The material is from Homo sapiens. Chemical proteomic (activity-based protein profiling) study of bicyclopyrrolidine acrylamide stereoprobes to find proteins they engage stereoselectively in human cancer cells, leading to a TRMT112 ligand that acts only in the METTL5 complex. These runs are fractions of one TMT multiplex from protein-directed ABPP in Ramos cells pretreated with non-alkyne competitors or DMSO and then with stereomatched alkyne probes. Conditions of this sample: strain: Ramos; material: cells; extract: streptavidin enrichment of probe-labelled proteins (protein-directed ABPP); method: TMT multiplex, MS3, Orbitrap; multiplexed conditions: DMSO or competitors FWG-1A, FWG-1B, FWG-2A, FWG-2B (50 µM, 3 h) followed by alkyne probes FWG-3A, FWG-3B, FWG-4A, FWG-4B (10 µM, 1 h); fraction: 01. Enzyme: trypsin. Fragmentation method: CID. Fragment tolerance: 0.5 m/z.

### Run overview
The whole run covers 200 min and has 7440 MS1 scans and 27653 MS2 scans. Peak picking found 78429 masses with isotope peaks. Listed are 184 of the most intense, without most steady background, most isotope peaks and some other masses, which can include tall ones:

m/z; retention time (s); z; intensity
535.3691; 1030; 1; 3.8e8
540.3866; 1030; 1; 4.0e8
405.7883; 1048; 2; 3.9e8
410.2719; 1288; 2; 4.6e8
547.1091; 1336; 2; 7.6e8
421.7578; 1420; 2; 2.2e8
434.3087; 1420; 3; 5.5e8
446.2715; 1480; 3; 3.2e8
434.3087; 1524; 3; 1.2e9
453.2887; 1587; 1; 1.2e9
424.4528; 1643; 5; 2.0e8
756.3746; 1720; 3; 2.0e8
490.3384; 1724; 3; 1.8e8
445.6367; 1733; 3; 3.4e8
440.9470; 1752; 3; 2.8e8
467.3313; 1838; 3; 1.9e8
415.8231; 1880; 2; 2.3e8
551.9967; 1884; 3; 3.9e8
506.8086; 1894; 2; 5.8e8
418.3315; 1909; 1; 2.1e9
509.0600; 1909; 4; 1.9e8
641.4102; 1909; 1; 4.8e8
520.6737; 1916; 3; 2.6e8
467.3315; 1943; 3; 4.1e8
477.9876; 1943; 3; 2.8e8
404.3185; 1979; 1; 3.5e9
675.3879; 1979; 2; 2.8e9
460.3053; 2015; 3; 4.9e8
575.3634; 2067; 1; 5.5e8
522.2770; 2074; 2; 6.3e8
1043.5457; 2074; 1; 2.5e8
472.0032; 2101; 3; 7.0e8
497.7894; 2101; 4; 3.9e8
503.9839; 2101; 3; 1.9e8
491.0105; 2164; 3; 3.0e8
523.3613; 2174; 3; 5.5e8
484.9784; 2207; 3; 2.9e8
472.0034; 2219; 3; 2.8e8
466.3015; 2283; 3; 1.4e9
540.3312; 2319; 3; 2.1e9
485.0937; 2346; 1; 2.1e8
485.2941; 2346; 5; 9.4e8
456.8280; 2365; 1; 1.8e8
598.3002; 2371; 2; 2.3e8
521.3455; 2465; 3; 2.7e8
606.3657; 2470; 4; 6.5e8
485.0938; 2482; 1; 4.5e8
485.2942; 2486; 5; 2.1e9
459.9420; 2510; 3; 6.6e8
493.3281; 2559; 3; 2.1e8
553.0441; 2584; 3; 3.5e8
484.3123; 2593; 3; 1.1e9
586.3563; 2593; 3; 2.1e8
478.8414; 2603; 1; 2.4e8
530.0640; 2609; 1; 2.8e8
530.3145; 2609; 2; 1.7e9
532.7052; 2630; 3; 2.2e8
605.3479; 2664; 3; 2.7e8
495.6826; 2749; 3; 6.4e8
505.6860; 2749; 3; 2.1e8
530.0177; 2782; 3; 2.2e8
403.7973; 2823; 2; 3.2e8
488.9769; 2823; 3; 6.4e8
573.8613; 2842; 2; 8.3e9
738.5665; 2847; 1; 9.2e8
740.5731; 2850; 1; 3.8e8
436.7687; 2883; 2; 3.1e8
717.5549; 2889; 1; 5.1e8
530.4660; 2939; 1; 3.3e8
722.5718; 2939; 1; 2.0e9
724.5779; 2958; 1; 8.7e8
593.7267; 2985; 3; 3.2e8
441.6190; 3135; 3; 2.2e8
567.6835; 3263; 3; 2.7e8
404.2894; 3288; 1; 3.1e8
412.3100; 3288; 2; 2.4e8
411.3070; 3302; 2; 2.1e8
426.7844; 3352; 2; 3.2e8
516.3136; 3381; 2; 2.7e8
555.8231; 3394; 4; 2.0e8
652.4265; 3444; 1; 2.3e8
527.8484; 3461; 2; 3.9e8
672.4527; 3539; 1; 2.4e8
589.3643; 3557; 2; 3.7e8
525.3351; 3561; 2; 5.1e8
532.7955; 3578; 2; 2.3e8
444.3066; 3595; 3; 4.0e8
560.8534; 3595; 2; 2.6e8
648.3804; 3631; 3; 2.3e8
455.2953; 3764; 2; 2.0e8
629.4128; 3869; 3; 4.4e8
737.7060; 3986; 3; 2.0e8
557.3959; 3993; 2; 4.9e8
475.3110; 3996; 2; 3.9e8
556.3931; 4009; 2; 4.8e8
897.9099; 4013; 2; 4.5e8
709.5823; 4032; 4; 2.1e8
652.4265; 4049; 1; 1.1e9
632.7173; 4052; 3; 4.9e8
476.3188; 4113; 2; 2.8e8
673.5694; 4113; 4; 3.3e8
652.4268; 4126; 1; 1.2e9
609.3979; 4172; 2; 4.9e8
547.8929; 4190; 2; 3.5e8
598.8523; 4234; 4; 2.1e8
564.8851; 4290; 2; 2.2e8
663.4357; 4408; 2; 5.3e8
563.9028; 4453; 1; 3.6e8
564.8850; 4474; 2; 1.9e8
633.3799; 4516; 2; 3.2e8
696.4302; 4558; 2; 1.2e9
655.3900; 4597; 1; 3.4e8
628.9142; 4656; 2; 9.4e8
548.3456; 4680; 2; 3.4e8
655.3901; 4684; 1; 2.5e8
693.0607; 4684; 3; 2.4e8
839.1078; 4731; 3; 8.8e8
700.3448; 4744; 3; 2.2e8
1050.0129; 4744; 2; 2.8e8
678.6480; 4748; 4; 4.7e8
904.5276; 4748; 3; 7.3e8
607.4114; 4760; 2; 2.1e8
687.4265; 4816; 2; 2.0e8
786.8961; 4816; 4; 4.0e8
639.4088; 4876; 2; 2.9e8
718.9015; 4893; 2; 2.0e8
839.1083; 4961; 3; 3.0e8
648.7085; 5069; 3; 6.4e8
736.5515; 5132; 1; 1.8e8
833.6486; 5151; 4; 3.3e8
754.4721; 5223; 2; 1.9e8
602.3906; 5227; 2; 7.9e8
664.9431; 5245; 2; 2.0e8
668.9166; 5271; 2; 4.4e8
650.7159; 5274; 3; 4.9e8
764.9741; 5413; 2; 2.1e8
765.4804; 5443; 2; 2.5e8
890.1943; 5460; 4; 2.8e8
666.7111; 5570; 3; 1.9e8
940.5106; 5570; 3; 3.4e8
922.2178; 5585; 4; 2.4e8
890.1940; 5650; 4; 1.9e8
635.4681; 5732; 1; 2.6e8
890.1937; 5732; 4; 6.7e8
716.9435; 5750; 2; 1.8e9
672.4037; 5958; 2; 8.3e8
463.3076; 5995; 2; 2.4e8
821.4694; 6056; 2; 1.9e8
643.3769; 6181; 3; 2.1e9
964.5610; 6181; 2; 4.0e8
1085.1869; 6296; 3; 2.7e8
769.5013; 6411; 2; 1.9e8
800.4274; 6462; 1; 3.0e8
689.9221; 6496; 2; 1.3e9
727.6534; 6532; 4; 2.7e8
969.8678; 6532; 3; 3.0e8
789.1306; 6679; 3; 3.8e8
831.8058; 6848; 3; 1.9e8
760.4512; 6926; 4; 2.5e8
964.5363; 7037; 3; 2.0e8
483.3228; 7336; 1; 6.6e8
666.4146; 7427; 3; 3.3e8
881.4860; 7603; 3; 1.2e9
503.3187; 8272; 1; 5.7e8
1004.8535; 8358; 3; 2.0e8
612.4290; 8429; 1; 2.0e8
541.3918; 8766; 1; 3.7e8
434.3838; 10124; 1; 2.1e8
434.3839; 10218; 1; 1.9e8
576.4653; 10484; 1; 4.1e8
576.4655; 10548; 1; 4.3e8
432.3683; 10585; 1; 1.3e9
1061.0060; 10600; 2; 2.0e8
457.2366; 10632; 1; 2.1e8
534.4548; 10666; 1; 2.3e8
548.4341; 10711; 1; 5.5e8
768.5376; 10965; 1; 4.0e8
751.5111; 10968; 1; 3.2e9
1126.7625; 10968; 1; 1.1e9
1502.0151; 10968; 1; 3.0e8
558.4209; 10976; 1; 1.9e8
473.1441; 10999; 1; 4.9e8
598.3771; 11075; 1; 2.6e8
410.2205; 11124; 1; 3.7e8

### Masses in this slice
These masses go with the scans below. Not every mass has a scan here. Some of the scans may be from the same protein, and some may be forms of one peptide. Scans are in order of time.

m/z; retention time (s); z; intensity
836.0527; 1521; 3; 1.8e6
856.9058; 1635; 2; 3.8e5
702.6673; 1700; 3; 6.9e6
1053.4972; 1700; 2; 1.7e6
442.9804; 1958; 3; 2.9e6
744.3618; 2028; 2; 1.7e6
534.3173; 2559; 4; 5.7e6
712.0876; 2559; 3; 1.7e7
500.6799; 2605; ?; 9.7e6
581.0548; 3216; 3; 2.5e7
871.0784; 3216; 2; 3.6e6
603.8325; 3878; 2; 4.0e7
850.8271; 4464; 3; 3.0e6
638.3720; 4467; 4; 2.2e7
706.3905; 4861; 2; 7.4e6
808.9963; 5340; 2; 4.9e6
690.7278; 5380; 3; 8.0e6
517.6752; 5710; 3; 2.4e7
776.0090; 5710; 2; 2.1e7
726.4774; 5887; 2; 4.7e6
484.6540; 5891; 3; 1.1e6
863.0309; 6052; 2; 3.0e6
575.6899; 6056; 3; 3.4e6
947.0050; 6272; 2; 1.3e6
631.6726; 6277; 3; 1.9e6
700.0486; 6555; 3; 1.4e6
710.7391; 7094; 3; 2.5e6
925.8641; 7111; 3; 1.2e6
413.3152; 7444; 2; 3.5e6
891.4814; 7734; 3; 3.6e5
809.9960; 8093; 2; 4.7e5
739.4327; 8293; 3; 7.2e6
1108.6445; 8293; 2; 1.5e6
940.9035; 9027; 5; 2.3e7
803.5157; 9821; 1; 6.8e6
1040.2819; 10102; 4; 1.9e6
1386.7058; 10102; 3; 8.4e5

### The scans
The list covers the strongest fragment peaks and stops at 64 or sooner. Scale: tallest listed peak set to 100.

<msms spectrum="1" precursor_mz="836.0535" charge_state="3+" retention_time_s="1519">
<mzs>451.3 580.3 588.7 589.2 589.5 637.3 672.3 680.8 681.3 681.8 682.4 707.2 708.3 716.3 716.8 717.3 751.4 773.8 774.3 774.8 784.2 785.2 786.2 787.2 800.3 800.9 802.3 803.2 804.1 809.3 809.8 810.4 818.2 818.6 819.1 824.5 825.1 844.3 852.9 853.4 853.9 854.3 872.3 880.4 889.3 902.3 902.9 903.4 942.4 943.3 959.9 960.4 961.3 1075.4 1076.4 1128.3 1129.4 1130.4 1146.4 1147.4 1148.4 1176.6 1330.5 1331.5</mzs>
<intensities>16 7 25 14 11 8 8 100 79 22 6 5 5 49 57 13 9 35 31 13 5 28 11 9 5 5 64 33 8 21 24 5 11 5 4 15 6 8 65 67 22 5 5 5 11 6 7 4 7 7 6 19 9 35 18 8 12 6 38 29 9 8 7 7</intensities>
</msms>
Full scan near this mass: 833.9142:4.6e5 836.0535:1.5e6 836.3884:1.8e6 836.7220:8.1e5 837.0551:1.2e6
What each peak is: y1 = 451.3, y2 = 580.3, y8++ = 588.7, b5 = 589.2, y3 = 637.3, y10-NH3++ or y10-H2O++ = 672.3, y10++ = 680.8, y11++ = 716.8, y4 = 751.4, y12++ = 773.8, b7-H2O = 784.2, b7-NH3 = 785.2, b7-NH3 isotope = 786.2, b7 = 802.3, b7 isotope = 803.2, y13++ = 809.8, y14++ = 853.4, b8-NH3 = 872.3, y5 = 880.4, b8 = 889.3, y15++ = 902.3, b9-H2O = 942.4, b9-NH3 = 943.3, b9 = 960.4, b9 isotope = 961.3, b10 = 1075.4, b10 isotope = 1076.4, b11-NH3 = 1129.4, b11-NH3 isotope = 1130.4, b11 = 1146.4, b11 isotope = 1147.4, y8 = 1176.6, b13 = 1330.5, b13 isotope = 1331.5
Peptide matches:
* TDDQENVSADAPSPAQENGEK(+304.21), confident, 99%

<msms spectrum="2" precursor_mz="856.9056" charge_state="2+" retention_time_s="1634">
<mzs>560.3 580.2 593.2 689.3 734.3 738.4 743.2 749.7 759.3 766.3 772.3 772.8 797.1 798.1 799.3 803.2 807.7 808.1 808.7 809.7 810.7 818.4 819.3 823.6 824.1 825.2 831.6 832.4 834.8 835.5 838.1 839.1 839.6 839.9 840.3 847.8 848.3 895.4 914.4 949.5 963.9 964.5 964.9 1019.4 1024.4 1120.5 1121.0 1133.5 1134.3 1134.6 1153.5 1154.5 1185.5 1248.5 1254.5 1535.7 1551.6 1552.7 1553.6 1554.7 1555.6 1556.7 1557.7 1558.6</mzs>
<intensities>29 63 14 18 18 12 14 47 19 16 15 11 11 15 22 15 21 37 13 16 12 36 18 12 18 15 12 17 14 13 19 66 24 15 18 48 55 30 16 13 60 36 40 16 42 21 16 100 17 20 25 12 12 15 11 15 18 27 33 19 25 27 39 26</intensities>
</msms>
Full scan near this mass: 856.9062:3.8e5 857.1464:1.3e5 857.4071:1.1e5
What each peak is: y5 = 560.3, b2 = 580.2, y6 = 689.3, a4 = 738.4, b4 = 766.3, y7 = 818.4, y7 isotope = 819.3, precursor-H2O++ = 848.3, b5 = 895.4, b6 = 1024.4, y10 = 1133.5, b7 = 1153.5, b7 isotope = 1154.5, y11 = 1248.5, b8 = 1254.5
Peptide matches:
* (+304.21)-C(+57.02)DSVEEETGINR, confident, 99%

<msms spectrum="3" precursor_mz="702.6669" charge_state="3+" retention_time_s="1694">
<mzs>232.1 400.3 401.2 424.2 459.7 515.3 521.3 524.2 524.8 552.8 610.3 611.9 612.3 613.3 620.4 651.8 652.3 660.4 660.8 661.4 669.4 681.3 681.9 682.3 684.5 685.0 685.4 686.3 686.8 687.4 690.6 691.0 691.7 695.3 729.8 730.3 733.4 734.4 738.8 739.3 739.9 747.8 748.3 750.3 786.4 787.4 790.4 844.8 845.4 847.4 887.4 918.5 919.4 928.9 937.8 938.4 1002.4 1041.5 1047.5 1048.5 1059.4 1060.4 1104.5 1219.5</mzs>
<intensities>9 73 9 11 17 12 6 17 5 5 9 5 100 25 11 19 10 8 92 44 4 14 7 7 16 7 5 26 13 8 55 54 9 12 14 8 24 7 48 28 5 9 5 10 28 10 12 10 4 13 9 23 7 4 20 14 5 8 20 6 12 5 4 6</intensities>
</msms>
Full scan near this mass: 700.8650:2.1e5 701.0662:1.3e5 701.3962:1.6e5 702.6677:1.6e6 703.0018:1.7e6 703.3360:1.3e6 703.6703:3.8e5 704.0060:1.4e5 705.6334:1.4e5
What each peak is: y2 = 232.1, y4 = 400.3, y4 isotope = 401.2, b6++ = 424.2, b7++ = 459.7, y5 = 515.3, y11-H2O++ = 521.3, b8++ = 524.2, b9++ = 552.8, b10++ = 610.3, y6 = 612.3, y6 isotope = 613.3, b3 = 620.4, b11-H2O++ = 651.8, b11++ = 660.8, y7-H2O = 681.3, b12-H2O++ = 695.3, b4 = 733.4, b4 isotope = 734.4, b13-H2O++ = 738.8, b13++ = 747.8, y8 = 786.4, y8 isotope = 787.4, b5 = 790.4, b6 = 847.4, y9 = 887.4, b7 = 918.5, b7 isotope = 919.4, b17-H2O++ = 928.9, b17++ = 937.8, y10 = 1002.4, y11-H2O = 1041.5, b8 = 1047.5, b8 isotope = 1048.5, y11 = 1059.4, y11 isotope = 1060.4, b9 = 1104.5, b10 = 1219.5
Peptide matches:
* (+304.21)-GEELGGAEGDTSSPDPAGR, confident, 99%

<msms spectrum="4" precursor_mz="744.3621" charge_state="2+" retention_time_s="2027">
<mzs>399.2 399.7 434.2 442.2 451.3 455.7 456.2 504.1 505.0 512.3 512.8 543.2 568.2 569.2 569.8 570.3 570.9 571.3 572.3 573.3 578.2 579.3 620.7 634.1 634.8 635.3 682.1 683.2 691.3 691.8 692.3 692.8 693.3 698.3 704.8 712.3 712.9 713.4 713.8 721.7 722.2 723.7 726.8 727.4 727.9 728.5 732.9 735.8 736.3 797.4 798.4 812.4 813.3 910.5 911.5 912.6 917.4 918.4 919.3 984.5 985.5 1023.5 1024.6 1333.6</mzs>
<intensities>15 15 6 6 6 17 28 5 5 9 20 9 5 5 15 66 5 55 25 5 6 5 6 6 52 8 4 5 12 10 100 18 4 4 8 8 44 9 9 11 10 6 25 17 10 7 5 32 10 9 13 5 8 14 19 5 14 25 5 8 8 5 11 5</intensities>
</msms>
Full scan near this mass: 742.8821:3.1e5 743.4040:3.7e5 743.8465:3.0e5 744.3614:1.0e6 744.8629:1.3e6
What each peak is: b1 = 434.2, b6++ = 512.3, a2 = 543.2, b7++ = 570.3, y5 = 578.2, b8++ = 634.8, y6 = 691.3, b9++ = 692.3, precursor-H2O++ = 735.8, b4 = 797.4, b5 = 910.5, y8 = 917.4, b6 = 1023.5
Peptide matches:
* (+304.21)-EHPEILDEDS, confident, 99%

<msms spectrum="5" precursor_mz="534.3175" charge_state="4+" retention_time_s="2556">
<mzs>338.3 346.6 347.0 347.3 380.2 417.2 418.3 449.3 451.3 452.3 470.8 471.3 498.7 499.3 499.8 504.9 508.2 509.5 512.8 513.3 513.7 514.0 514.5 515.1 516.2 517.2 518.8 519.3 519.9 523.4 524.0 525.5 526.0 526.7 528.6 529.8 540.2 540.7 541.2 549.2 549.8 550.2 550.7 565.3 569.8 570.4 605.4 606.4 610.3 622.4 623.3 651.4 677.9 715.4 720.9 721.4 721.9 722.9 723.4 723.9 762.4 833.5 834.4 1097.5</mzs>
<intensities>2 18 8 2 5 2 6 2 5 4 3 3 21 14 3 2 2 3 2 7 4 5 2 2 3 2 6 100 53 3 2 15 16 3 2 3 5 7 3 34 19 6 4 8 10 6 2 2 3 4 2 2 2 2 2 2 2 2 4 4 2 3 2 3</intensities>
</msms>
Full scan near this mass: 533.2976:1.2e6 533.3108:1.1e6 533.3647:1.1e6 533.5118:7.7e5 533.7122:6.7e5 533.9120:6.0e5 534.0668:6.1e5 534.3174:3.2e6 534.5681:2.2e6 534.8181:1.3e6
What each peak is: b1 = 418.3, y1 = 451.3, b6++ = 498.7, y4++ = 519.3, b7++ = 549.2, b2 = 565.3, y5++ = 569.8, b3 = 622.4, b3 isotope = 623.3, y6++ = 651.4, b5 = 833.5, b5 isotope = 834.4, b7 = 1097.5
Peptide matches:
* (+304.21)-IM(+15.99)GPNYTPGK(+304.21)K(+304.21), confident, 99%

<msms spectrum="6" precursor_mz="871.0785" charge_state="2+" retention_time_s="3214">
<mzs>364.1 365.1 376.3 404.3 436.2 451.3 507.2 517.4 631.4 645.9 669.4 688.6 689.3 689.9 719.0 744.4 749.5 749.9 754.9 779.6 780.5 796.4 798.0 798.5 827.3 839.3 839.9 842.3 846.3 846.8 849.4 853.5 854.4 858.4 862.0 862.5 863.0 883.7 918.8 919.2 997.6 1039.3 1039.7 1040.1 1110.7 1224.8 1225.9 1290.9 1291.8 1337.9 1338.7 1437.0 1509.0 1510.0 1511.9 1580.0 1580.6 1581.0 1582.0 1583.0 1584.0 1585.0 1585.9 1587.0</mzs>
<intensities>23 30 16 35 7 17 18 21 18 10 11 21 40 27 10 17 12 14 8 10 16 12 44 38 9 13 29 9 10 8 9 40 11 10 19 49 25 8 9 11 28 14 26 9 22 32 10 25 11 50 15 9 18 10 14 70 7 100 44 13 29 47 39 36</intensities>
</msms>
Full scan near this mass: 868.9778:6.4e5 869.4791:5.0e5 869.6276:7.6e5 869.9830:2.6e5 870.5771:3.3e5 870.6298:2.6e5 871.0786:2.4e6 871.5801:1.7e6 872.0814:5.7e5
What each peak is: a1 = 376.3, b1 = 404.3, y1 = 451.3, b2 = 517.4, b3 = 631.4, y6++ = 669.4, b4 = 744.4, b5 = 858.4, precursor-H2O++ = 862.5, y2 = 883.7, y3 = 997.6, y4 = 1110.7, y5 = 1224.8, y5 isotope = 1225.9, b6 = 1290.9, b6 isotope = 1291.8, y6 = 1337.9, y6 isotope = 1338.7
Peptide matches:
* (+304.21)-VLNLNK(+304.21)K(+304.21), confident, 99%

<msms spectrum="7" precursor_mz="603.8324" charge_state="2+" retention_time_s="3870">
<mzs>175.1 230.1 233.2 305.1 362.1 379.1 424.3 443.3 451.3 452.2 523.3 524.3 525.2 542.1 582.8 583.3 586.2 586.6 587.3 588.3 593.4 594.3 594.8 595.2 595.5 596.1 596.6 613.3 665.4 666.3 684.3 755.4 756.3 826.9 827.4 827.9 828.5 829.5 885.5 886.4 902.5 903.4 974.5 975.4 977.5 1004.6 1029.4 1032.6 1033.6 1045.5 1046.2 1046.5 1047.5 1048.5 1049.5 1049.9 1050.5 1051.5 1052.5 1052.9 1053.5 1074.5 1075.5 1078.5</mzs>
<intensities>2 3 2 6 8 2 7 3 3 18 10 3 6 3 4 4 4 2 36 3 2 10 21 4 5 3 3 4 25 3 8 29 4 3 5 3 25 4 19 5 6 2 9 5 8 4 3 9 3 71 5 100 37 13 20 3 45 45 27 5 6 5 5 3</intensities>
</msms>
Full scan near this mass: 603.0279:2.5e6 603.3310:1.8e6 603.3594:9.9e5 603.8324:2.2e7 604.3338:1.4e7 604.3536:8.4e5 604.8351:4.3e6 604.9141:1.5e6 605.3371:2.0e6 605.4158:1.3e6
What each peak is: y1 = 175.1, y2-NH3 = 305.1, y3-NH3 = 362.1, y3 = 379.1, a1 = 424.3, b1 = 452.2, b2 = 523.3, y4-NH3 = 525.2, b3 = 594.3, precursor-H2O++ = 594.8, y5 = 613.3, b4 = 665.4, y6 = 684.3, y7 = 755.4, y7 isotope = 756.3, b5 = 828.5, b5 isotope = 829.5, b6 = 885.5, b6 isotope = 886.4, b7 = 1032.6, b7 isotope = 1033.6
Peptide matches:
* (+304.21)-FAAAYGFR, confident, 99%

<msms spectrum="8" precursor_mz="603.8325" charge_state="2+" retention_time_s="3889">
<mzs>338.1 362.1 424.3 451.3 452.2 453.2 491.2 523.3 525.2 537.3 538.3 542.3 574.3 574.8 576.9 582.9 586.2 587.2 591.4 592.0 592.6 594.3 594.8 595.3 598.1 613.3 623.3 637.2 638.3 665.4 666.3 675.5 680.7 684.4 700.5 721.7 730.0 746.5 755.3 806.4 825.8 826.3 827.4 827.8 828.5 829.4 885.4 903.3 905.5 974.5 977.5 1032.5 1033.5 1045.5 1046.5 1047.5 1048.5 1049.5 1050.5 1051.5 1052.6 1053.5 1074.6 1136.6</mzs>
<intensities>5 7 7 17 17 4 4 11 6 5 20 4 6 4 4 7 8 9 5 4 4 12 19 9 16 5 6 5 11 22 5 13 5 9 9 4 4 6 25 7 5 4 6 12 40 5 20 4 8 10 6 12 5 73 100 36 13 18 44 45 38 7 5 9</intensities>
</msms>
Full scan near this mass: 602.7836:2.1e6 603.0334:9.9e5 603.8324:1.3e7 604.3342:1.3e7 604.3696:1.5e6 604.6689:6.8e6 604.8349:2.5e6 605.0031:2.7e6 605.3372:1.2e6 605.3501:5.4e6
The same precursor as scan 7 and at about the same time. Recurring here: that scan's b3, b4, b5, b6, b7, y5, y6 and y7.
What each peak is: y3-NH3 = 362.1, a1 = 424.3, b1 = 452.2, b1 isotope = 453.2, b2 = 523.3, y4-NH3 = 525.2, y4 = 542.3, b3 = 594.3, precursor-H2O++ = 594.8, y5 = 613.3, b4 = 665.4, y6 = 684.4, y7 = 755.3, b5 = 828.5, b5 isotope = 829.4, b6 = 885.4, b7 = 1032.5, b7 isotope = 1033.5
Peptide matches:
* (+304.21)-FAAAYGFR, confident, 99%

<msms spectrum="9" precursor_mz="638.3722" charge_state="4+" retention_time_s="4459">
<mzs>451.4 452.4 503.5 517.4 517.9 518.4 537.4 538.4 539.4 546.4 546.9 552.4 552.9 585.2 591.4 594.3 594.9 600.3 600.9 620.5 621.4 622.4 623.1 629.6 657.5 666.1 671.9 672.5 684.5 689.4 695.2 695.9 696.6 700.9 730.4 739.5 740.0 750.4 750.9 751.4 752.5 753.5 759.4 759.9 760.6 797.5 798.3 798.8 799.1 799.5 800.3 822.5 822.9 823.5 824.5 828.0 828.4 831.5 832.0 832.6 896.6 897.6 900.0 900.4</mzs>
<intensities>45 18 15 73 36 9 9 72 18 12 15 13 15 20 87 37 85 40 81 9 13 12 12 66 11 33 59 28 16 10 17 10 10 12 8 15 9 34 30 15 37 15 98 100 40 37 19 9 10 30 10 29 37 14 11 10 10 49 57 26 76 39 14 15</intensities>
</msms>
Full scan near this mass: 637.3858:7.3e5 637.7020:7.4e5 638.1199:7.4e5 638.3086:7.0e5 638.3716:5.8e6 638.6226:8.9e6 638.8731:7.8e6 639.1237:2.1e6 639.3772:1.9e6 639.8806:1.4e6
What each peak is: y1 = 451.4, y1 isotope = 452.4, b8++ = 517.4, y2 = 538.4, y2 isotope = 539.4, y3-H2O = 621.4, b5 = 684.5, b11++ = 695.9, b12++ = 739.5, y4 = 752.5, y4 isotope = 753.5, y11++ = 759.4, b6 = 797.5, b6 isotope = 798.3, y12++ = 828.0, b14++ = 831.5, b7 = 896.6, b7 isotope = 897.6, b15++ = 900.0
Peptide matches:
* (+304.21)-AGPPGLVHPLFSPSHLTSK(+304.21), confident, 99%

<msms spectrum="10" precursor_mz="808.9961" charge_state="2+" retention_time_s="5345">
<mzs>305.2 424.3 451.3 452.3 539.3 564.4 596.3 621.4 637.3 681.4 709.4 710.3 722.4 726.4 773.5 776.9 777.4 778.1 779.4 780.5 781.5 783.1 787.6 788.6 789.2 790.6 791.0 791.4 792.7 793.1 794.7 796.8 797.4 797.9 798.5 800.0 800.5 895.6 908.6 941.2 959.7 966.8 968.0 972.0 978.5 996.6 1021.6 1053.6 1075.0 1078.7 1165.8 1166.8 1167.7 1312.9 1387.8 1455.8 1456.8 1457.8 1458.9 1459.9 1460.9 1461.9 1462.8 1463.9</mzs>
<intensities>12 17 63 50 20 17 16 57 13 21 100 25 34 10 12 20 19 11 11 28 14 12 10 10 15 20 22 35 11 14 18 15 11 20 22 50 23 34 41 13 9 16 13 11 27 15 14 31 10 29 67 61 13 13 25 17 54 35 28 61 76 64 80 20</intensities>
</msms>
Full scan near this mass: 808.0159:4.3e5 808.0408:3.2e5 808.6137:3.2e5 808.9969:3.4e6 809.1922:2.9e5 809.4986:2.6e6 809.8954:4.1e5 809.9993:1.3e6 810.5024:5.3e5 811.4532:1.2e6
What each peak is: a1 = 424.3, y1 = 451.3, b2 = 539.3, y2 = 564.4, b3 = 596.3, y3 = 621.4, a4 = 681.4, b4 = 709.4, b4 isotope = 710.3, y4 = 722.4, a5 = 780.5, precursor-H2O++ = 800.0, b6 = 895.6, y6 = 908.6, b7-H2O = 978.5, b7 = 996.6, y7 = 1021.6, b8 = 1053.6, y8 = 1078.7, y9 = 1165.8
Peptide matches:
* (+304.21)-FSGLVSTGLK(+304.21), confident, 98%

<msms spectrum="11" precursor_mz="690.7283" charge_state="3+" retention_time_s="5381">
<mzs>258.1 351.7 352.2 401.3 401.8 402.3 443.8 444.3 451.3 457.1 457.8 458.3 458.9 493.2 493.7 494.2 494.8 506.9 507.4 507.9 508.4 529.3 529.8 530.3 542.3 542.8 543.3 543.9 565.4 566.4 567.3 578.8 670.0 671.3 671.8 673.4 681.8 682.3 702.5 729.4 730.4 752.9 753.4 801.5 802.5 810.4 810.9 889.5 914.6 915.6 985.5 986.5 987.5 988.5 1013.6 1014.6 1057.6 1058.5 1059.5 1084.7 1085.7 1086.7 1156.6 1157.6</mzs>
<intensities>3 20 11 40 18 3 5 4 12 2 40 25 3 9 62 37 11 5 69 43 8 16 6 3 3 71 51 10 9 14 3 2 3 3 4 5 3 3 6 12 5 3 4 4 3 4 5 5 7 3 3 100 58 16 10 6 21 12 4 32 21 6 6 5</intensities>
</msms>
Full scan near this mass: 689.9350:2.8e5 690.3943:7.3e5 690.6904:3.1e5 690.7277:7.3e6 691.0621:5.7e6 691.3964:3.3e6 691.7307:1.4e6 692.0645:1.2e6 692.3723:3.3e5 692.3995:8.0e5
What each peak is: b3++ = 351.7, b4++ = 401.3, y1 = 451.3, b5++ = 457.8, y5++ = 493.7, b6++ = 507.4, y6++ = 529.3, b7++ = 542.8, b2 = 565.4, y2 = 566.4, y2 isotope = 567.3, y7++ = 578.8, b9++ = 671.3, b3 = 702.5, y3 = 729.4, y3 isotope = 730.4, b4 = 801.5, b11++ = 810.4, y4 = 889.5, b5 = 914.6, b5 isotope = 915.6, y5 = 986.5, y5 isotope = 987.5, b6 = 1013.6, b6 isotope = 1014.6, y6 = 1057.6, y6 isotope = 1058.5, b7 = 1084.7, b7 isotope = 1085.7, y7 = 1156.6, y7 isotope = 1157.6
Peptide matches:
* (+304.21)-IFHVIVAPC(+57.02)YDK(+304.21), confident, 99%

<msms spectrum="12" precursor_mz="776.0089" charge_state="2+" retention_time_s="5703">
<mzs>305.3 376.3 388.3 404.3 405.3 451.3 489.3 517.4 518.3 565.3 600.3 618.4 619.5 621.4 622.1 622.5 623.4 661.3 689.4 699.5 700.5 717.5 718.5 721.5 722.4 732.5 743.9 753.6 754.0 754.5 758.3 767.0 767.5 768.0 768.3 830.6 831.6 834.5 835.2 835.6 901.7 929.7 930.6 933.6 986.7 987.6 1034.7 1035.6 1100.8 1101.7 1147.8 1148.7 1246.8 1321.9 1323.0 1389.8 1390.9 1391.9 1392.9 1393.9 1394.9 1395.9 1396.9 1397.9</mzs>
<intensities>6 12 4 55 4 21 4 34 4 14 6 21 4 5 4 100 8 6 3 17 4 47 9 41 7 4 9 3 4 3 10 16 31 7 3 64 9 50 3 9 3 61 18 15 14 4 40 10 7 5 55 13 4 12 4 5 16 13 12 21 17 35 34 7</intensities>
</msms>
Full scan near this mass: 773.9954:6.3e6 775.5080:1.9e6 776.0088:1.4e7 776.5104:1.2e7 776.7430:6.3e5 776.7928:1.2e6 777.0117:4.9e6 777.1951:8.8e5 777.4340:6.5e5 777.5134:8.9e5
What each peak is: a1 = 376.3, b1 = 404.3, b1 isotope = 405.3, y1 = 451.3, a2 = 489.3, b2 = 517.4, b2 isotope = 518.3, y2 = 565.3, b3-H2O = 600.3, b3 = 618.4, b3 isotope = 619.5, y3 = 622.5, y3 isotope = 623.4, b4-H2O = 699.5, b4 = 717.5, b4 isotope = 718.5, y4 = 721.5, y4 isotope = 722.4, precursor-H2O++ = 767.0, b5 = 830.6, b5 isotope = 831.6, y5 = 834.5, a6 = 901.7, b6 = 929.7, b6 isotope = 930.6, y6 = 933.6, b7 = 986.7, b7 isotope = 987.6, y7 = 1034.7, y7 isotope = 1035.6, b8 = 1100.8, b8 isotope = 1101.7, y8 = 1147.8, y8 isotope = 1148.7
Peptide matches:
* (+304.21)-VITVLVGNK(+304.21), confident, 99%

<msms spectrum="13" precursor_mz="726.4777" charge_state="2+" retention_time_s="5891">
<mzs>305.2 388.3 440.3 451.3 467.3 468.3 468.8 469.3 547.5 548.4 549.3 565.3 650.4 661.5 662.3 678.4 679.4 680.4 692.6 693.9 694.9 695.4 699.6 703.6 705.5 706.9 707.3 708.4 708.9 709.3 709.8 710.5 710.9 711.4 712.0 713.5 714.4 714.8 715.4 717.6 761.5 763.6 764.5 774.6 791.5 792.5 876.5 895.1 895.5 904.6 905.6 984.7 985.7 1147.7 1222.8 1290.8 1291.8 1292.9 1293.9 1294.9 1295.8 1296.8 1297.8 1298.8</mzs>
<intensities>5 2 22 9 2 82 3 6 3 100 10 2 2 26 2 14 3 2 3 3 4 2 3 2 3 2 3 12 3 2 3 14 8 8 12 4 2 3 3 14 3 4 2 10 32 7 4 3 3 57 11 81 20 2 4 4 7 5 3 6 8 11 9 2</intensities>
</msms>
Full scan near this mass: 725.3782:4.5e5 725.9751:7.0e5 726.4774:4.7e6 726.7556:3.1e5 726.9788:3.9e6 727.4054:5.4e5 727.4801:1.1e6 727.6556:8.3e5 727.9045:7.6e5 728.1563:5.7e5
What each peak is: a1 = 440.3, y1 = 451.3, b1 = 468.3, b2-H2O = 547.5, y2 = 548.4, y2 isotope = 549.3, b2 = 565.3, a3 = 650.4, y3 = 661.5, b3 = 678.4, b3 isotope = 679.4, precursor-H2O++ = 717.6, y4 = 774.6, b4 = 791.5, b4 isotope = 792.5, b5 = 904.6, b5 isotope = 905.6, y6 = 984.7, y6 isotope = 985.7
Peptide matches:
* (+304.21)-YPLLLPK(+304.21), confident, 99%

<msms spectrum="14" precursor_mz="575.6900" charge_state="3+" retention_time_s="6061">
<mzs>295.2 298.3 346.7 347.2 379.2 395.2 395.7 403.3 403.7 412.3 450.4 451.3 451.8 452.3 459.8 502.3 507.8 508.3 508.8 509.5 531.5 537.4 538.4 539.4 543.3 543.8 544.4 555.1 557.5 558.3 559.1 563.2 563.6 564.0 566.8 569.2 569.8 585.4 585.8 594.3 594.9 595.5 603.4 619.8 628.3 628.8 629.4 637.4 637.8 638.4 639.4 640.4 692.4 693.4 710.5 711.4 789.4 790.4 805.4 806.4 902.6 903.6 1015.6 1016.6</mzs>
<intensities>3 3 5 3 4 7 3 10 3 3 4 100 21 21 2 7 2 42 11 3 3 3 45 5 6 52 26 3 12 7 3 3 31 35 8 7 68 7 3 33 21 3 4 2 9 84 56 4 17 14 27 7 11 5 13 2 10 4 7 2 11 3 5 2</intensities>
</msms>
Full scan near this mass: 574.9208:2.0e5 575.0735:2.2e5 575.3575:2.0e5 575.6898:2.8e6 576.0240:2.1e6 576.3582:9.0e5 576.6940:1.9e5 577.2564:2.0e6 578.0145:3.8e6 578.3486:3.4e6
What each peak is: y5-H2O++ = 403.3, y5++ = 412.3, y1 = 451.3, b5++ = 451.8, b6++ = 508.3, y2 = 538.4, y2 isotope = 539.4, b7++ = 543.8, precursor-H2O+++ = 569.8, b8++ = 594.3, b3 = 603.4, b9-H2O++ = 628.8, b9++ or y9-H2O++ = 637.8, y3 = 639.4, y3 isotope = 640.4, y4-H2O = 692.4, y4-H2O isotope = 693.4, y4 = 710.5, y4 isotope = 711.4, b4 = 789.4, b4 isotope = 790.4, b5 = 902.6, b5 isotope = 903.6, b6 = 1015.6, b6 isotope = 1016.6
Peptide matches:
* (+304.21)-QVAWILATSK(+304.21), confident, 99%

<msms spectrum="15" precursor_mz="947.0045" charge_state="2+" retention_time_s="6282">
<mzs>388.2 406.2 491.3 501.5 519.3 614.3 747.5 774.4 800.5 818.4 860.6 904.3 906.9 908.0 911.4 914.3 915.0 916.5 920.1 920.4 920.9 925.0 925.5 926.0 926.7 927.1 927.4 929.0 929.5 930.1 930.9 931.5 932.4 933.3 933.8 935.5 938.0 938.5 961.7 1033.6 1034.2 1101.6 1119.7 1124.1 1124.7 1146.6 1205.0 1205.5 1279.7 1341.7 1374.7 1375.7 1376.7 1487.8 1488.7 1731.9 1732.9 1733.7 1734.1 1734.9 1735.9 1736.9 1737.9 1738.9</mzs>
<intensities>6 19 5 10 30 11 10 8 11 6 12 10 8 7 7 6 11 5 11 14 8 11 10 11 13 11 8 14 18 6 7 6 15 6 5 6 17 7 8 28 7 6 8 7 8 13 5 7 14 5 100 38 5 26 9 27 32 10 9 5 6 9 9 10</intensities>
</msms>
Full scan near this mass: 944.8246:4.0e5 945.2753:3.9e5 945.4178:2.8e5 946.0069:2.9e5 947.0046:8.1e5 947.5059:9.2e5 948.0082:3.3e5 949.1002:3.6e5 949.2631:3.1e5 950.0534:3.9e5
What each peak is: b1 = 406.2, a2 = 491.3, b2-H2O = 501.5, b2 = 519.3, y5 = 614.3, b4 = 747.5, y6 = 774.4, b5 = 860.6, y8-H2O = 914.3, y8 = 932.4, y8 isotope = 933.3, precursor-H2O++ = 938.0, b6 = 961.7, y9 = 1033.6, b8-H2O = 1101.6, b8 = 1119.7, y10 = 1146.6, b9 = 1279.7, y12 = 1374.7, y12 isotope = 1375.7, b10 = 1376.7, y13 = 1487.8, y13 isotope = 1488.7
Peptide matches:
* (+304.21)-TLPMLTSAC(+57.02)PGWVR, confident, 99%

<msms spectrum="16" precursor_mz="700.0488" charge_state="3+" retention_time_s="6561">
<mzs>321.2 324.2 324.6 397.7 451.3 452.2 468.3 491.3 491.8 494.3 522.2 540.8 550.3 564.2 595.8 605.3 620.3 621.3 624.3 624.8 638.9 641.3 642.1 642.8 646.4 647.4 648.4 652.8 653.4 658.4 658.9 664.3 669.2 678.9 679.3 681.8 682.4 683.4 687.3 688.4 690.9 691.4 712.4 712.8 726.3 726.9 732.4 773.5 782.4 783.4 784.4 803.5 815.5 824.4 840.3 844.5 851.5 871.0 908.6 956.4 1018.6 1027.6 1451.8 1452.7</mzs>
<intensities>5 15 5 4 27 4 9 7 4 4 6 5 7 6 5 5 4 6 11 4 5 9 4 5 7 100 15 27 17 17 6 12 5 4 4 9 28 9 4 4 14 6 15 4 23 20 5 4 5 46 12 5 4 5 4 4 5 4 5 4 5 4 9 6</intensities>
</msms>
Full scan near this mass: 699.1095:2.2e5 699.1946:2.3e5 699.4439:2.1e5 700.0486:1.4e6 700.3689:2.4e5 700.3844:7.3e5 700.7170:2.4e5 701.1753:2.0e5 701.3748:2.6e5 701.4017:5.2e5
What each peak is: y3++ = 324.2, y4++ = 397.7, y1 = 451.3, y1 isotope = 452.2, b1 = 468.3, y2 = 550.3, b7++ = 595.8, b8++ = 624.3, y3 = 647.4, y3 isotope = 648.4, b9++ = 652.8, y9++ = 658.4, b3 = 712.4, b10++ = 726.3, b4 = 783.4, b4 isotope = 784.4, b12++ = 824.4, y5 = 851.5, y6 = 908.6, b6 = 1027.6, b10 = 1451.8, b10 isotope = 1452.7
Peptide matches:
* (+304.21)-YPFAPM(+15.99)YGGFPVK(+304.21), confident, 99%

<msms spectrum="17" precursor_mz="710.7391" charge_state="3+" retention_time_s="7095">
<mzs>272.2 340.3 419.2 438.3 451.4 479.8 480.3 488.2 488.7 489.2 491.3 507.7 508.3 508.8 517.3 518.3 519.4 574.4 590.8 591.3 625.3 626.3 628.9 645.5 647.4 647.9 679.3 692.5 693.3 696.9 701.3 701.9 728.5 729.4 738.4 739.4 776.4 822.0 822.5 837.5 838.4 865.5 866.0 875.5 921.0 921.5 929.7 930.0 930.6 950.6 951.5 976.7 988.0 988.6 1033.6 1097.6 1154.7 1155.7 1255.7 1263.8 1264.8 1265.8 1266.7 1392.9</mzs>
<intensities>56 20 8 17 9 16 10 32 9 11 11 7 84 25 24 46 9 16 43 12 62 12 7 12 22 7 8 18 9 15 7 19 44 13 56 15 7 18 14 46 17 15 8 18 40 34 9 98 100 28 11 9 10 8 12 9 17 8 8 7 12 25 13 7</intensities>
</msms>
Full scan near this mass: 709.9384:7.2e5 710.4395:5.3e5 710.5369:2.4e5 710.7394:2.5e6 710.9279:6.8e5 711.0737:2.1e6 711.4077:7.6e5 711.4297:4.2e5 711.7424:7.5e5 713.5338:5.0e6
What each peak is: y2 = 272.2, y4 = 488.2, b8-H2O++ = 508.3, b8++ = 517.3, b3 = 518.3, b3 isotope = 519.4, b9++ = 590.8, y5 = 625.3, y5 isotope = 626.3, b10++ = 647.4, b11++ = 696.9, y12++ = 701.9, b5 = 728.5, b5 isotope = 729.4, y6 = 738.4, y6 isotope = 739.4, b13++ = 822.0, y7 = 837.5, y7 isotope = 838.4, b14++ = 865.5, b6 = 875.5, b15-H2O++ = 921.0, b15++ = 930.0, y8 = 950.6, y8 isotope = 951.5, b7 = 976.7, b8 = 1033.6, y9 = 1097.6, y10 = 1154.7, y10 isotope = 1155.7, y11 = 1255.7, b11 = 1392.9
Peptide matches:
* (+304.21)-AAAPLFTGFLVLHSEPR, confident, 99%

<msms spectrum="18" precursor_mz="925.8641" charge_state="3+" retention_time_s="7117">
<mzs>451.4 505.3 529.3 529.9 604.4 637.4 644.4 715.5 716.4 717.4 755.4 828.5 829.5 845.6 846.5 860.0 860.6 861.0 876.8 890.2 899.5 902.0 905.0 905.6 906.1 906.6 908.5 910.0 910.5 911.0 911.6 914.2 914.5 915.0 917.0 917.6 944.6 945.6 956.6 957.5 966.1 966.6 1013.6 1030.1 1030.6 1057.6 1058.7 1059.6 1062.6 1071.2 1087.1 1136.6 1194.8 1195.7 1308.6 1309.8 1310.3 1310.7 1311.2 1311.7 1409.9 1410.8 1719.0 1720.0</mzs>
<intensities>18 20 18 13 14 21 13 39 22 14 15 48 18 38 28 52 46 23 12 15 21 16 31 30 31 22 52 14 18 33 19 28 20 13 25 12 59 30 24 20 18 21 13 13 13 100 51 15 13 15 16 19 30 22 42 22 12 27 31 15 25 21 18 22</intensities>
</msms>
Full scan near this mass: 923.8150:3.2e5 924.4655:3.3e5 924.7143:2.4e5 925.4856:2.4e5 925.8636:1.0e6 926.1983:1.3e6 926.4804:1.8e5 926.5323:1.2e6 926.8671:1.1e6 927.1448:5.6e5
What each peak is: y5 = 505.3, y10++ or b8++ = 529.3, y6 = 604.4, b4 = 644.4, b5 = 715.5, b5 isotope = 716.4, y14++ = 755.4, b6 = 828.5, b6 isotope = 829.5, y8 = 845.6, y16++ or b14++ = 860.0, y17++ = 911.0, y9 = 944.6, y9 isotope = 945.6, b7 = 956.6, b17++ = 1030.1, y10 or b8 = 1057.6, b9-H2O or b19++ = 1136.6, y11 = 1194.8, y11 isotope = 1195.7, y13 = 1409.9, y13 isotope = 1410.8, y16 or b14 = 1719.0
Peptide matches:
* (+304.21)-GPQGALQTPIVTNHLVQLVTAASR, confident, 99%

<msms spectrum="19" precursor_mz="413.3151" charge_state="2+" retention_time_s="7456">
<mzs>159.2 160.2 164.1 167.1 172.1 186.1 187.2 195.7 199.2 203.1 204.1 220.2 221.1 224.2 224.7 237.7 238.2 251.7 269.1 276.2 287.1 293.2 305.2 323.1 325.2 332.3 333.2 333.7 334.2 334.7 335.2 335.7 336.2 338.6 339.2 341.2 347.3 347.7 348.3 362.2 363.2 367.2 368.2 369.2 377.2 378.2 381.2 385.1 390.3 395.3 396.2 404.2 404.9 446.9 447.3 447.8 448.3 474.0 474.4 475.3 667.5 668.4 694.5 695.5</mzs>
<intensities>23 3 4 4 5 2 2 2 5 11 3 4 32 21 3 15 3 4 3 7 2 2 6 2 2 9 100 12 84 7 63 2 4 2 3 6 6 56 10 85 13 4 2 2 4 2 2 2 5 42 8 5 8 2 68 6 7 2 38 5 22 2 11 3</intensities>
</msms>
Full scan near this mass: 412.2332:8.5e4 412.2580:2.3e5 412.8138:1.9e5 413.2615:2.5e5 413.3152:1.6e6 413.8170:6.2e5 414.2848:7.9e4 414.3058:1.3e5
What each peak is: no assignments
Peptide matches: not identified

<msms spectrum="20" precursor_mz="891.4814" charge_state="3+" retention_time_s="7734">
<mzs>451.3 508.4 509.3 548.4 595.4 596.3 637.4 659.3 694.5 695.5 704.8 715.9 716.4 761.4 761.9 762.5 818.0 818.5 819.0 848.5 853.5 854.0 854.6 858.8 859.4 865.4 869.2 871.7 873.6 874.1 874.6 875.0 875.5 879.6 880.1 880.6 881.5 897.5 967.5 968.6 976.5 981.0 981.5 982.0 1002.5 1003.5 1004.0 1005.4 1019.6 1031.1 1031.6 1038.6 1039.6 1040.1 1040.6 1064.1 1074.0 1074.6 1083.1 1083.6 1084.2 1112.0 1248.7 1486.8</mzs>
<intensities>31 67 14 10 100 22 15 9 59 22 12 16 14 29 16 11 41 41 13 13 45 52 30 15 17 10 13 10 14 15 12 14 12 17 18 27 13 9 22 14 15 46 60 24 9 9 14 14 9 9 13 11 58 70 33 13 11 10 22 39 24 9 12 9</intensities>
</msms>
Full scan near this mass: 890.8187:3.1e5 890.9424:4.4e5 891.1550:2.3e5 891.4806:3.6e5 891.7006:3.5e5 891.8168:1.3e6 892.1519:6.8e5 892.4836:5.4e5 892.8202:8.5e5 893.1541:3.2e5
What each peak is: y1 = 451.3, y2 = 508.4, y2 isotope = 509.3, y3 = 595.4, y3 isotope = 596.3, y4 = 694.5, y4 isotope = 695.5, b10++ = 704.8, b11++ = 761.4, b12++ = 818.0, b5 = 848.5, b13++ = 853.5, y5 = 880.6, y5 isotope = 881.5, y6 = 967.5, y6 isotope = 968.6, b6 = 976.5, b15-H2O++ = 981.0, y7 = 1038.6, b16++ = 1039.6, b17++ = 1083.1, b9 = 1248.7
Peptide matches:
* (+304.21)-QSSQIQNSAC(+57.02)ILASWVSGK(+304.21), confident, 99%

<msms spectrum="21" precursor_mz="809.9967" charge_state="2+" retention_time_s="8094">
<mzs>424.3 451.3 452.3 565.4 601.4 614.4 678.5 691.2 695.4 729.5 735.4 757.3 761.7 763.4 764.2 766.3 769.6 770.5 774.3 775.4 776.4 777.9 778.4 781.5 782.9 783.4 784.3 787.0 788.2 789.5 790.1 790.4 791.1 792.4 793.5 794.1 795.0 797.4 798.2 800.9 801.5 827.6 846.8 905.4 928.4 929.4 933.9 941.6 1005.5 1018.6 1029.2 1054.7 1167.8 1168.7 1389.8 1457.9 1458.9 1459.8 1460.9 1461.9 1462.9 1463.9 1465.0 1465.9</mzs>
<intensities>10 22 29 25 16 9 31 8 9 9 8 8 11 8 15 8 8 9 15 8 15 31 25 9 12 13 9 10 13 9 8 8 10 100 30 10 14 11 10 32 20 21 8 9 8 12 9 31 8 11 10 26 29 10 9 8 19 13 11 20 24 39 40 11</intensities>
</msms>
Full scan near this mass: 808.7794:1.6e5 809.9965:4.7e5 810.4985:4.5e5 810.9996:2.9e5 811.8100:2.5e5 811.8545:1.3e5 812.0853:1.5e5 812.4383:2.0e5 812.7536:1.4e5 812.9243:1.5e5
What each peak is: a1 = 424.3, b1 = 452.3, b2 = 565.4, y5 = 601.4, b3 = 678.5, b4 = 792.4, b4 isotope = 793.5, precursor-H2O++ = 800.9, y7 = 827.6, y8 = 941.6, b6 = 1018.6, y9 = 1054.7, y10 = 1167.8, y10 isotope = 1168.7
Peptide matches:
* (+304.21)-FLINPELIISR, confident, 98%

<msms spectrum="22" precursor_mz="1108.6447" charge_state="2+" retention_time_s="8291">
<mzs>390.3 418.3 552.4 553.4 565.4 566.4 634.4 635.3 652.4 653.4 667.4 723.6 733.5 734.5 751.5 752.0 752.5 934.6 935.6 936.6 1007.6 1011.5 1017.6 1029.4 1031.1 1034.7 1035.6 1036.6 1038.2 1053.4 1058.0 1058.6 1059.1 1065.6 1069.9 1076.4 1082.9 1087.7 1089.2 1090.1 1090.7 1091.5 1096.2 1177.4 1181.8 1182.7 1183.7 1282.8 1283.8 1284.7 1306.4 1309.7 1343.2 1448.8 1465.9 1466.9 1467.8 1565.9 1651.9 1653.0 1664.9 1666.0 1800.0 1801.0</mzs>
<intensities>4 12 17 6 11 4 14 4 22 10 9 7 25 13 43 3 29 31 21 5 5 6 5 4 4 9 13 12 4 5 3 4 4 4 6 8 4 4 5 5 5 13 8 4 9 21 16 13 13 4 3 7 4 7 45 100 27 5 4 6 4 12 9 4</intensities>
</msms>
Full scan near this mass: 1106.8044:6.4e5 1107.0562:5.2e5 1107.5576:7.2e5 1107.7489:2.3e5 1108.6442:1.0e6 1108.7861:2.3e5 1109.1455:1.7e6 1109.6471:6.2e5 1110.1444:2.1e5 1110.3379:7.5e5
What each peak is: a1 = 390.3, b1 = 418.3, y2 = 552.4, y2 isotope = 553.4, b2 = 565.4, b2 isotope = 566.4, b3-H2O = 634.4, b3-H2O isotope = 635.3, b3 = 652.4, b3 isotope = 653.4, y3 = 667.4, a4 = 723.6, b4-H2O = 733.5, b4-H2O isotope = 734.5, b4 = 751.5, y6 = 934.6, b6 = 935.6, b6 isotope = 936.6, b7 = 1034.7, y7 = 1035.6, b8 = 1181.8, y8 = 1182.7, y8 isotope = 1183.7, b9 = 1282.8, y11-NH3 = 1448.8, y11 = 1465.9, y13 = 1651.9, b13 = 1664.9
Peptide matches:
* (+304.21)-LFSVPSVFTPAVDTK(+304.21), confident, 99%

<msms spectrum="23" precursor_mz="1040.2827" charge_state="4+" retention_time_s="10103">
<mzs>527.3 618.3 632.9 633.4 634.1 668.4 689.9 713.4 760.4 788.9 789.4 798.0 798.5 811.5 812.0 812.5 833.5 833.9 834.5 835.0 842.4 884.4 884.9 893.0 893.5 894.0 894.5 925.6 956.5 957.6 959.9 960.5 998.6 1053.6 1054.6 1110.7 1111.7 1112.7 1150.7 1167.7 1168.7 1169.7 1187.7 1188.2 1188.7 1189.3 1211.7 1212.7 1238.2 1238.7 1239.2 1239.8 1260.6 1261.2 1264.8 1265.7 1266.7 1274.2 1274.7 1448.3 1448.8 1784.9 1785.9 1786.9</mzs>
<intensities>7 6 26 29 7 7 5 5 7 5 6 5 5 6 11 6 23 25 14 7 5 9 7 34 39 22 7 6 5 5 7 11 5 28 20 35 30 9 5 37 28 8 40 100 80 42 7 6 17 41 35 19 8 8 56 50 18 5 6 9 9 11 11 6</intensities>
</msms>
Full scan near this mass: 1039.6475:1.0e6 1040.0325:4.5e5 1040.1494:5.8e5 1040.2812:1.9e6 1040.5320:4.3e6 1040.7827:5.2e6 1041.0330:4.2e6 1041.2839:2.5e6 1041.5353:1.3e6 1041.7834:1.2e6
What each peak is: y13++ or b9++ = 632.9, b3 = 668.4, y7 = 760.4, y16++ = 811.5, b5 = 812.5, y8-NH3 = 842.4, y17++ = 884.9, b14++ = 893.0, b6 = 925.6, y9 = 956.5, y10 or b7 = 1053.6, y22++ or y11 = 1110.7, y12 or b8 = 1167.7, y24++ = 1187.7, y25++ = 1238.2, y13 or b9 = 1264.8, b14 = 1784.9, b14 isotope = 1785.9
Peptide matches:
* (+304.21)-SLYSGLQNPC(+57.02)STATPGPPLGSFPFLPGGPPVGAEAWAR, fairly confident, 90%

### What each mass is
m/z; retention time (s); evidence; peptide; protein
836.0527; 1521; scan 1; TDDQENVSADAPSPAQENGEK(+304.21); NARF
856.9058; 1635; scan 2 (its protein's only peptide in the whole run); (+304.21)-C(+57.02)DSVEEETGINR; HMGCR (rests on one peptide)
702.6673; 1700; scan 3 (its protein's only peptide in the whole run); (+304.21)-GEELGGAEGDTSSPDPAGR; CARMIL2 (rests on one peptide)
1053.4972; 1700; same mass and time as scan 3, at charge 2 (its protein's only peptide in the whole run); (+304.21)-GEELGGAEGDTSSPDPAGR; CARMIL2 (rests on one peptide)
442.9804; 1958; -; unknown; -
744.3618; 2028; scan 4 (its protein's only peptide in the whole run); (+304.21)-EHPEILDEDS; THG1L (rests on one peptide)
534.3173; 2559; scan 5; (+304.21)-IM(+15.99)GPNYTPGK(+304.21)K(+304.21); EEF2
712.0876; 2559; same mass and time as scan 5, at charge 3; (+304.21)-IM(+15.99)GPNYTPGK(+304.21)K(+304.21); EEF2
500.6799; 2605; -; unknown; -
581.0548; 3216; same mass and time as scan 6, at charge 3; (+304.21)-VLNLNK(+304.21)K(+304.21); NARF
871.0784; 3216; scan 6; (+304.21)-VLNLNK(+304.21)K(+304.21); NARF
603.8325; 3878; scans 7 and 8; (+304.21)-FAAAYGFR; NARF
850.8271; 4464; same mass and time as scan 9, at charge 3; (+304.21)-AGPPGLVHPLFSPSHLTSK(+304.21); MEF2B
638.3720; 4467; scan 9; (+304.21)-AGPPGLVHPLFSPSHLTSK(+304.21); MEF2B
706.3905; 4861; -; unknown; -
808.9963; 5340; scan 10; (+304.21)-FSGLVSTGLK(+304.21); EEF2
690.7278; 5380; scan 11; (+304.21)-IFHVIVAPC(+57.02)YDK(+304.21); NARF
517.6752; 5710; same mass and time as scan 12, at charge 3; (+304.21)-VITVLVGNK(+304.21); RAB30
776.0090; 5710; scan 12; (+304.21)-VITVLVGNK(+304.21); RAB30
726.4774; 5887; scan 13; (+304.21)-YPLLLPK(+304.21); GON4L (or a close relative)
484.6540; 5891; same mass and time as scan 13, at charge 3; (+304.21)-YPLLLPK(+304.21); GON4L (or a close relative)
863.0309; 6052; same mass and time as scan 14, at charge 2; (+304.21)-QVAWILATSK(+304.21); GON4L (or a close relative)
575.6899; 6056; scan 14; (+304.21)-QVAWILATSK(+304.21); GON4L (or a close relative)
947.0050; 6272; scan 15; (+304.21)-TLPMLTSAC(+57.02)PGWVR; NARF
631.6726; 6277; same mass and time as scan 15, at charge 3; (+304.21)-TLPMLTSAC(+57.02)PGWVR; NARF
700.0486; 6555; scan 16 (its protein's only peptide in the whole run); (+304.21)-YPFAPM(+15.99)YGGFPVK(+304.21); TMEM68 (rests on one peptide)
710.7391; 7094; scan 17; (+304.21)-AAAPLFTGFLVLHSEPR; MROH1
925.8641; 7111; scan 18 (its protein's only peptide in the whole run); (+304.21)-GPQGALQTPIVTNHLVQLVTAASR; HROB (rests on one peptide)
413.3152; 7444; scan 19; unknown; -
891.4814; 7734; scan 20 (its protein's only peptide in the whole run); (+304.21)-QSSQIQNSAC(+57.02)ILASWVSGK(+304.21); TRIM65 (rests on one peptide)
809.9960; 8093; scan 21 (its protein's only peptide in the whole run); (+304.21)-FLINPELIISR; PARG (rests on one peptide)
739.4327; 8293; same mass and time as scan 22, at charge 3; (+304.21)-LFSVPSVFTPAVDTK(+304.21); CTU2
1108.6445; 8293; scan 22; (+304.21)-LFSVPSVFTPAVDTK(+304.21); CTU2
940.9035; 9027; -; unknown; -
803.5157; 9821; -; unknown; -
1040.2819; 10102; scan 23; (+304.21)-SLYSGLQNPC(+57.02)STATPGPPLGSFPFLPGGPPVGAEAWAR; MEF2B
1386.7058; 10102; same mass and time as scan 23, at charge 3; (+304.21)-SLYSGLQNPC(+57.02)STATPGPPLGSFPFLPGGPPVGAEAWAR; MEF2B

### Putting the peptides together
- Scans 1, 6, 7, 8, 11 and 15: 5 peptides of Nuclear prelamin A recognition factor (NARF, Q9UHQ1). These scans cover residues 17-37, 79-85, 164-177, 220-231 and 343-350 of its 456 residues.
- Scans 5 and 10: 2 peptides of Elongation factor 2 (EEF2, P13639). These scans cover residues 417-426 and 429-439 of its 858 residues.
- Scans 9 and 23: 2 peptides of Myocyte-specific enhancer factor 2B (MEF2B, Q02080). These scans cover residues 177-195 and 227-264 of its 365 residues.
- Scans 13 and 14: 2 peptides of GON-4-like protein (GON4L, Q3T8J9). These scans cover residues 793-802 and 969-975 of its 2241 residues. Each could also come from a close relative.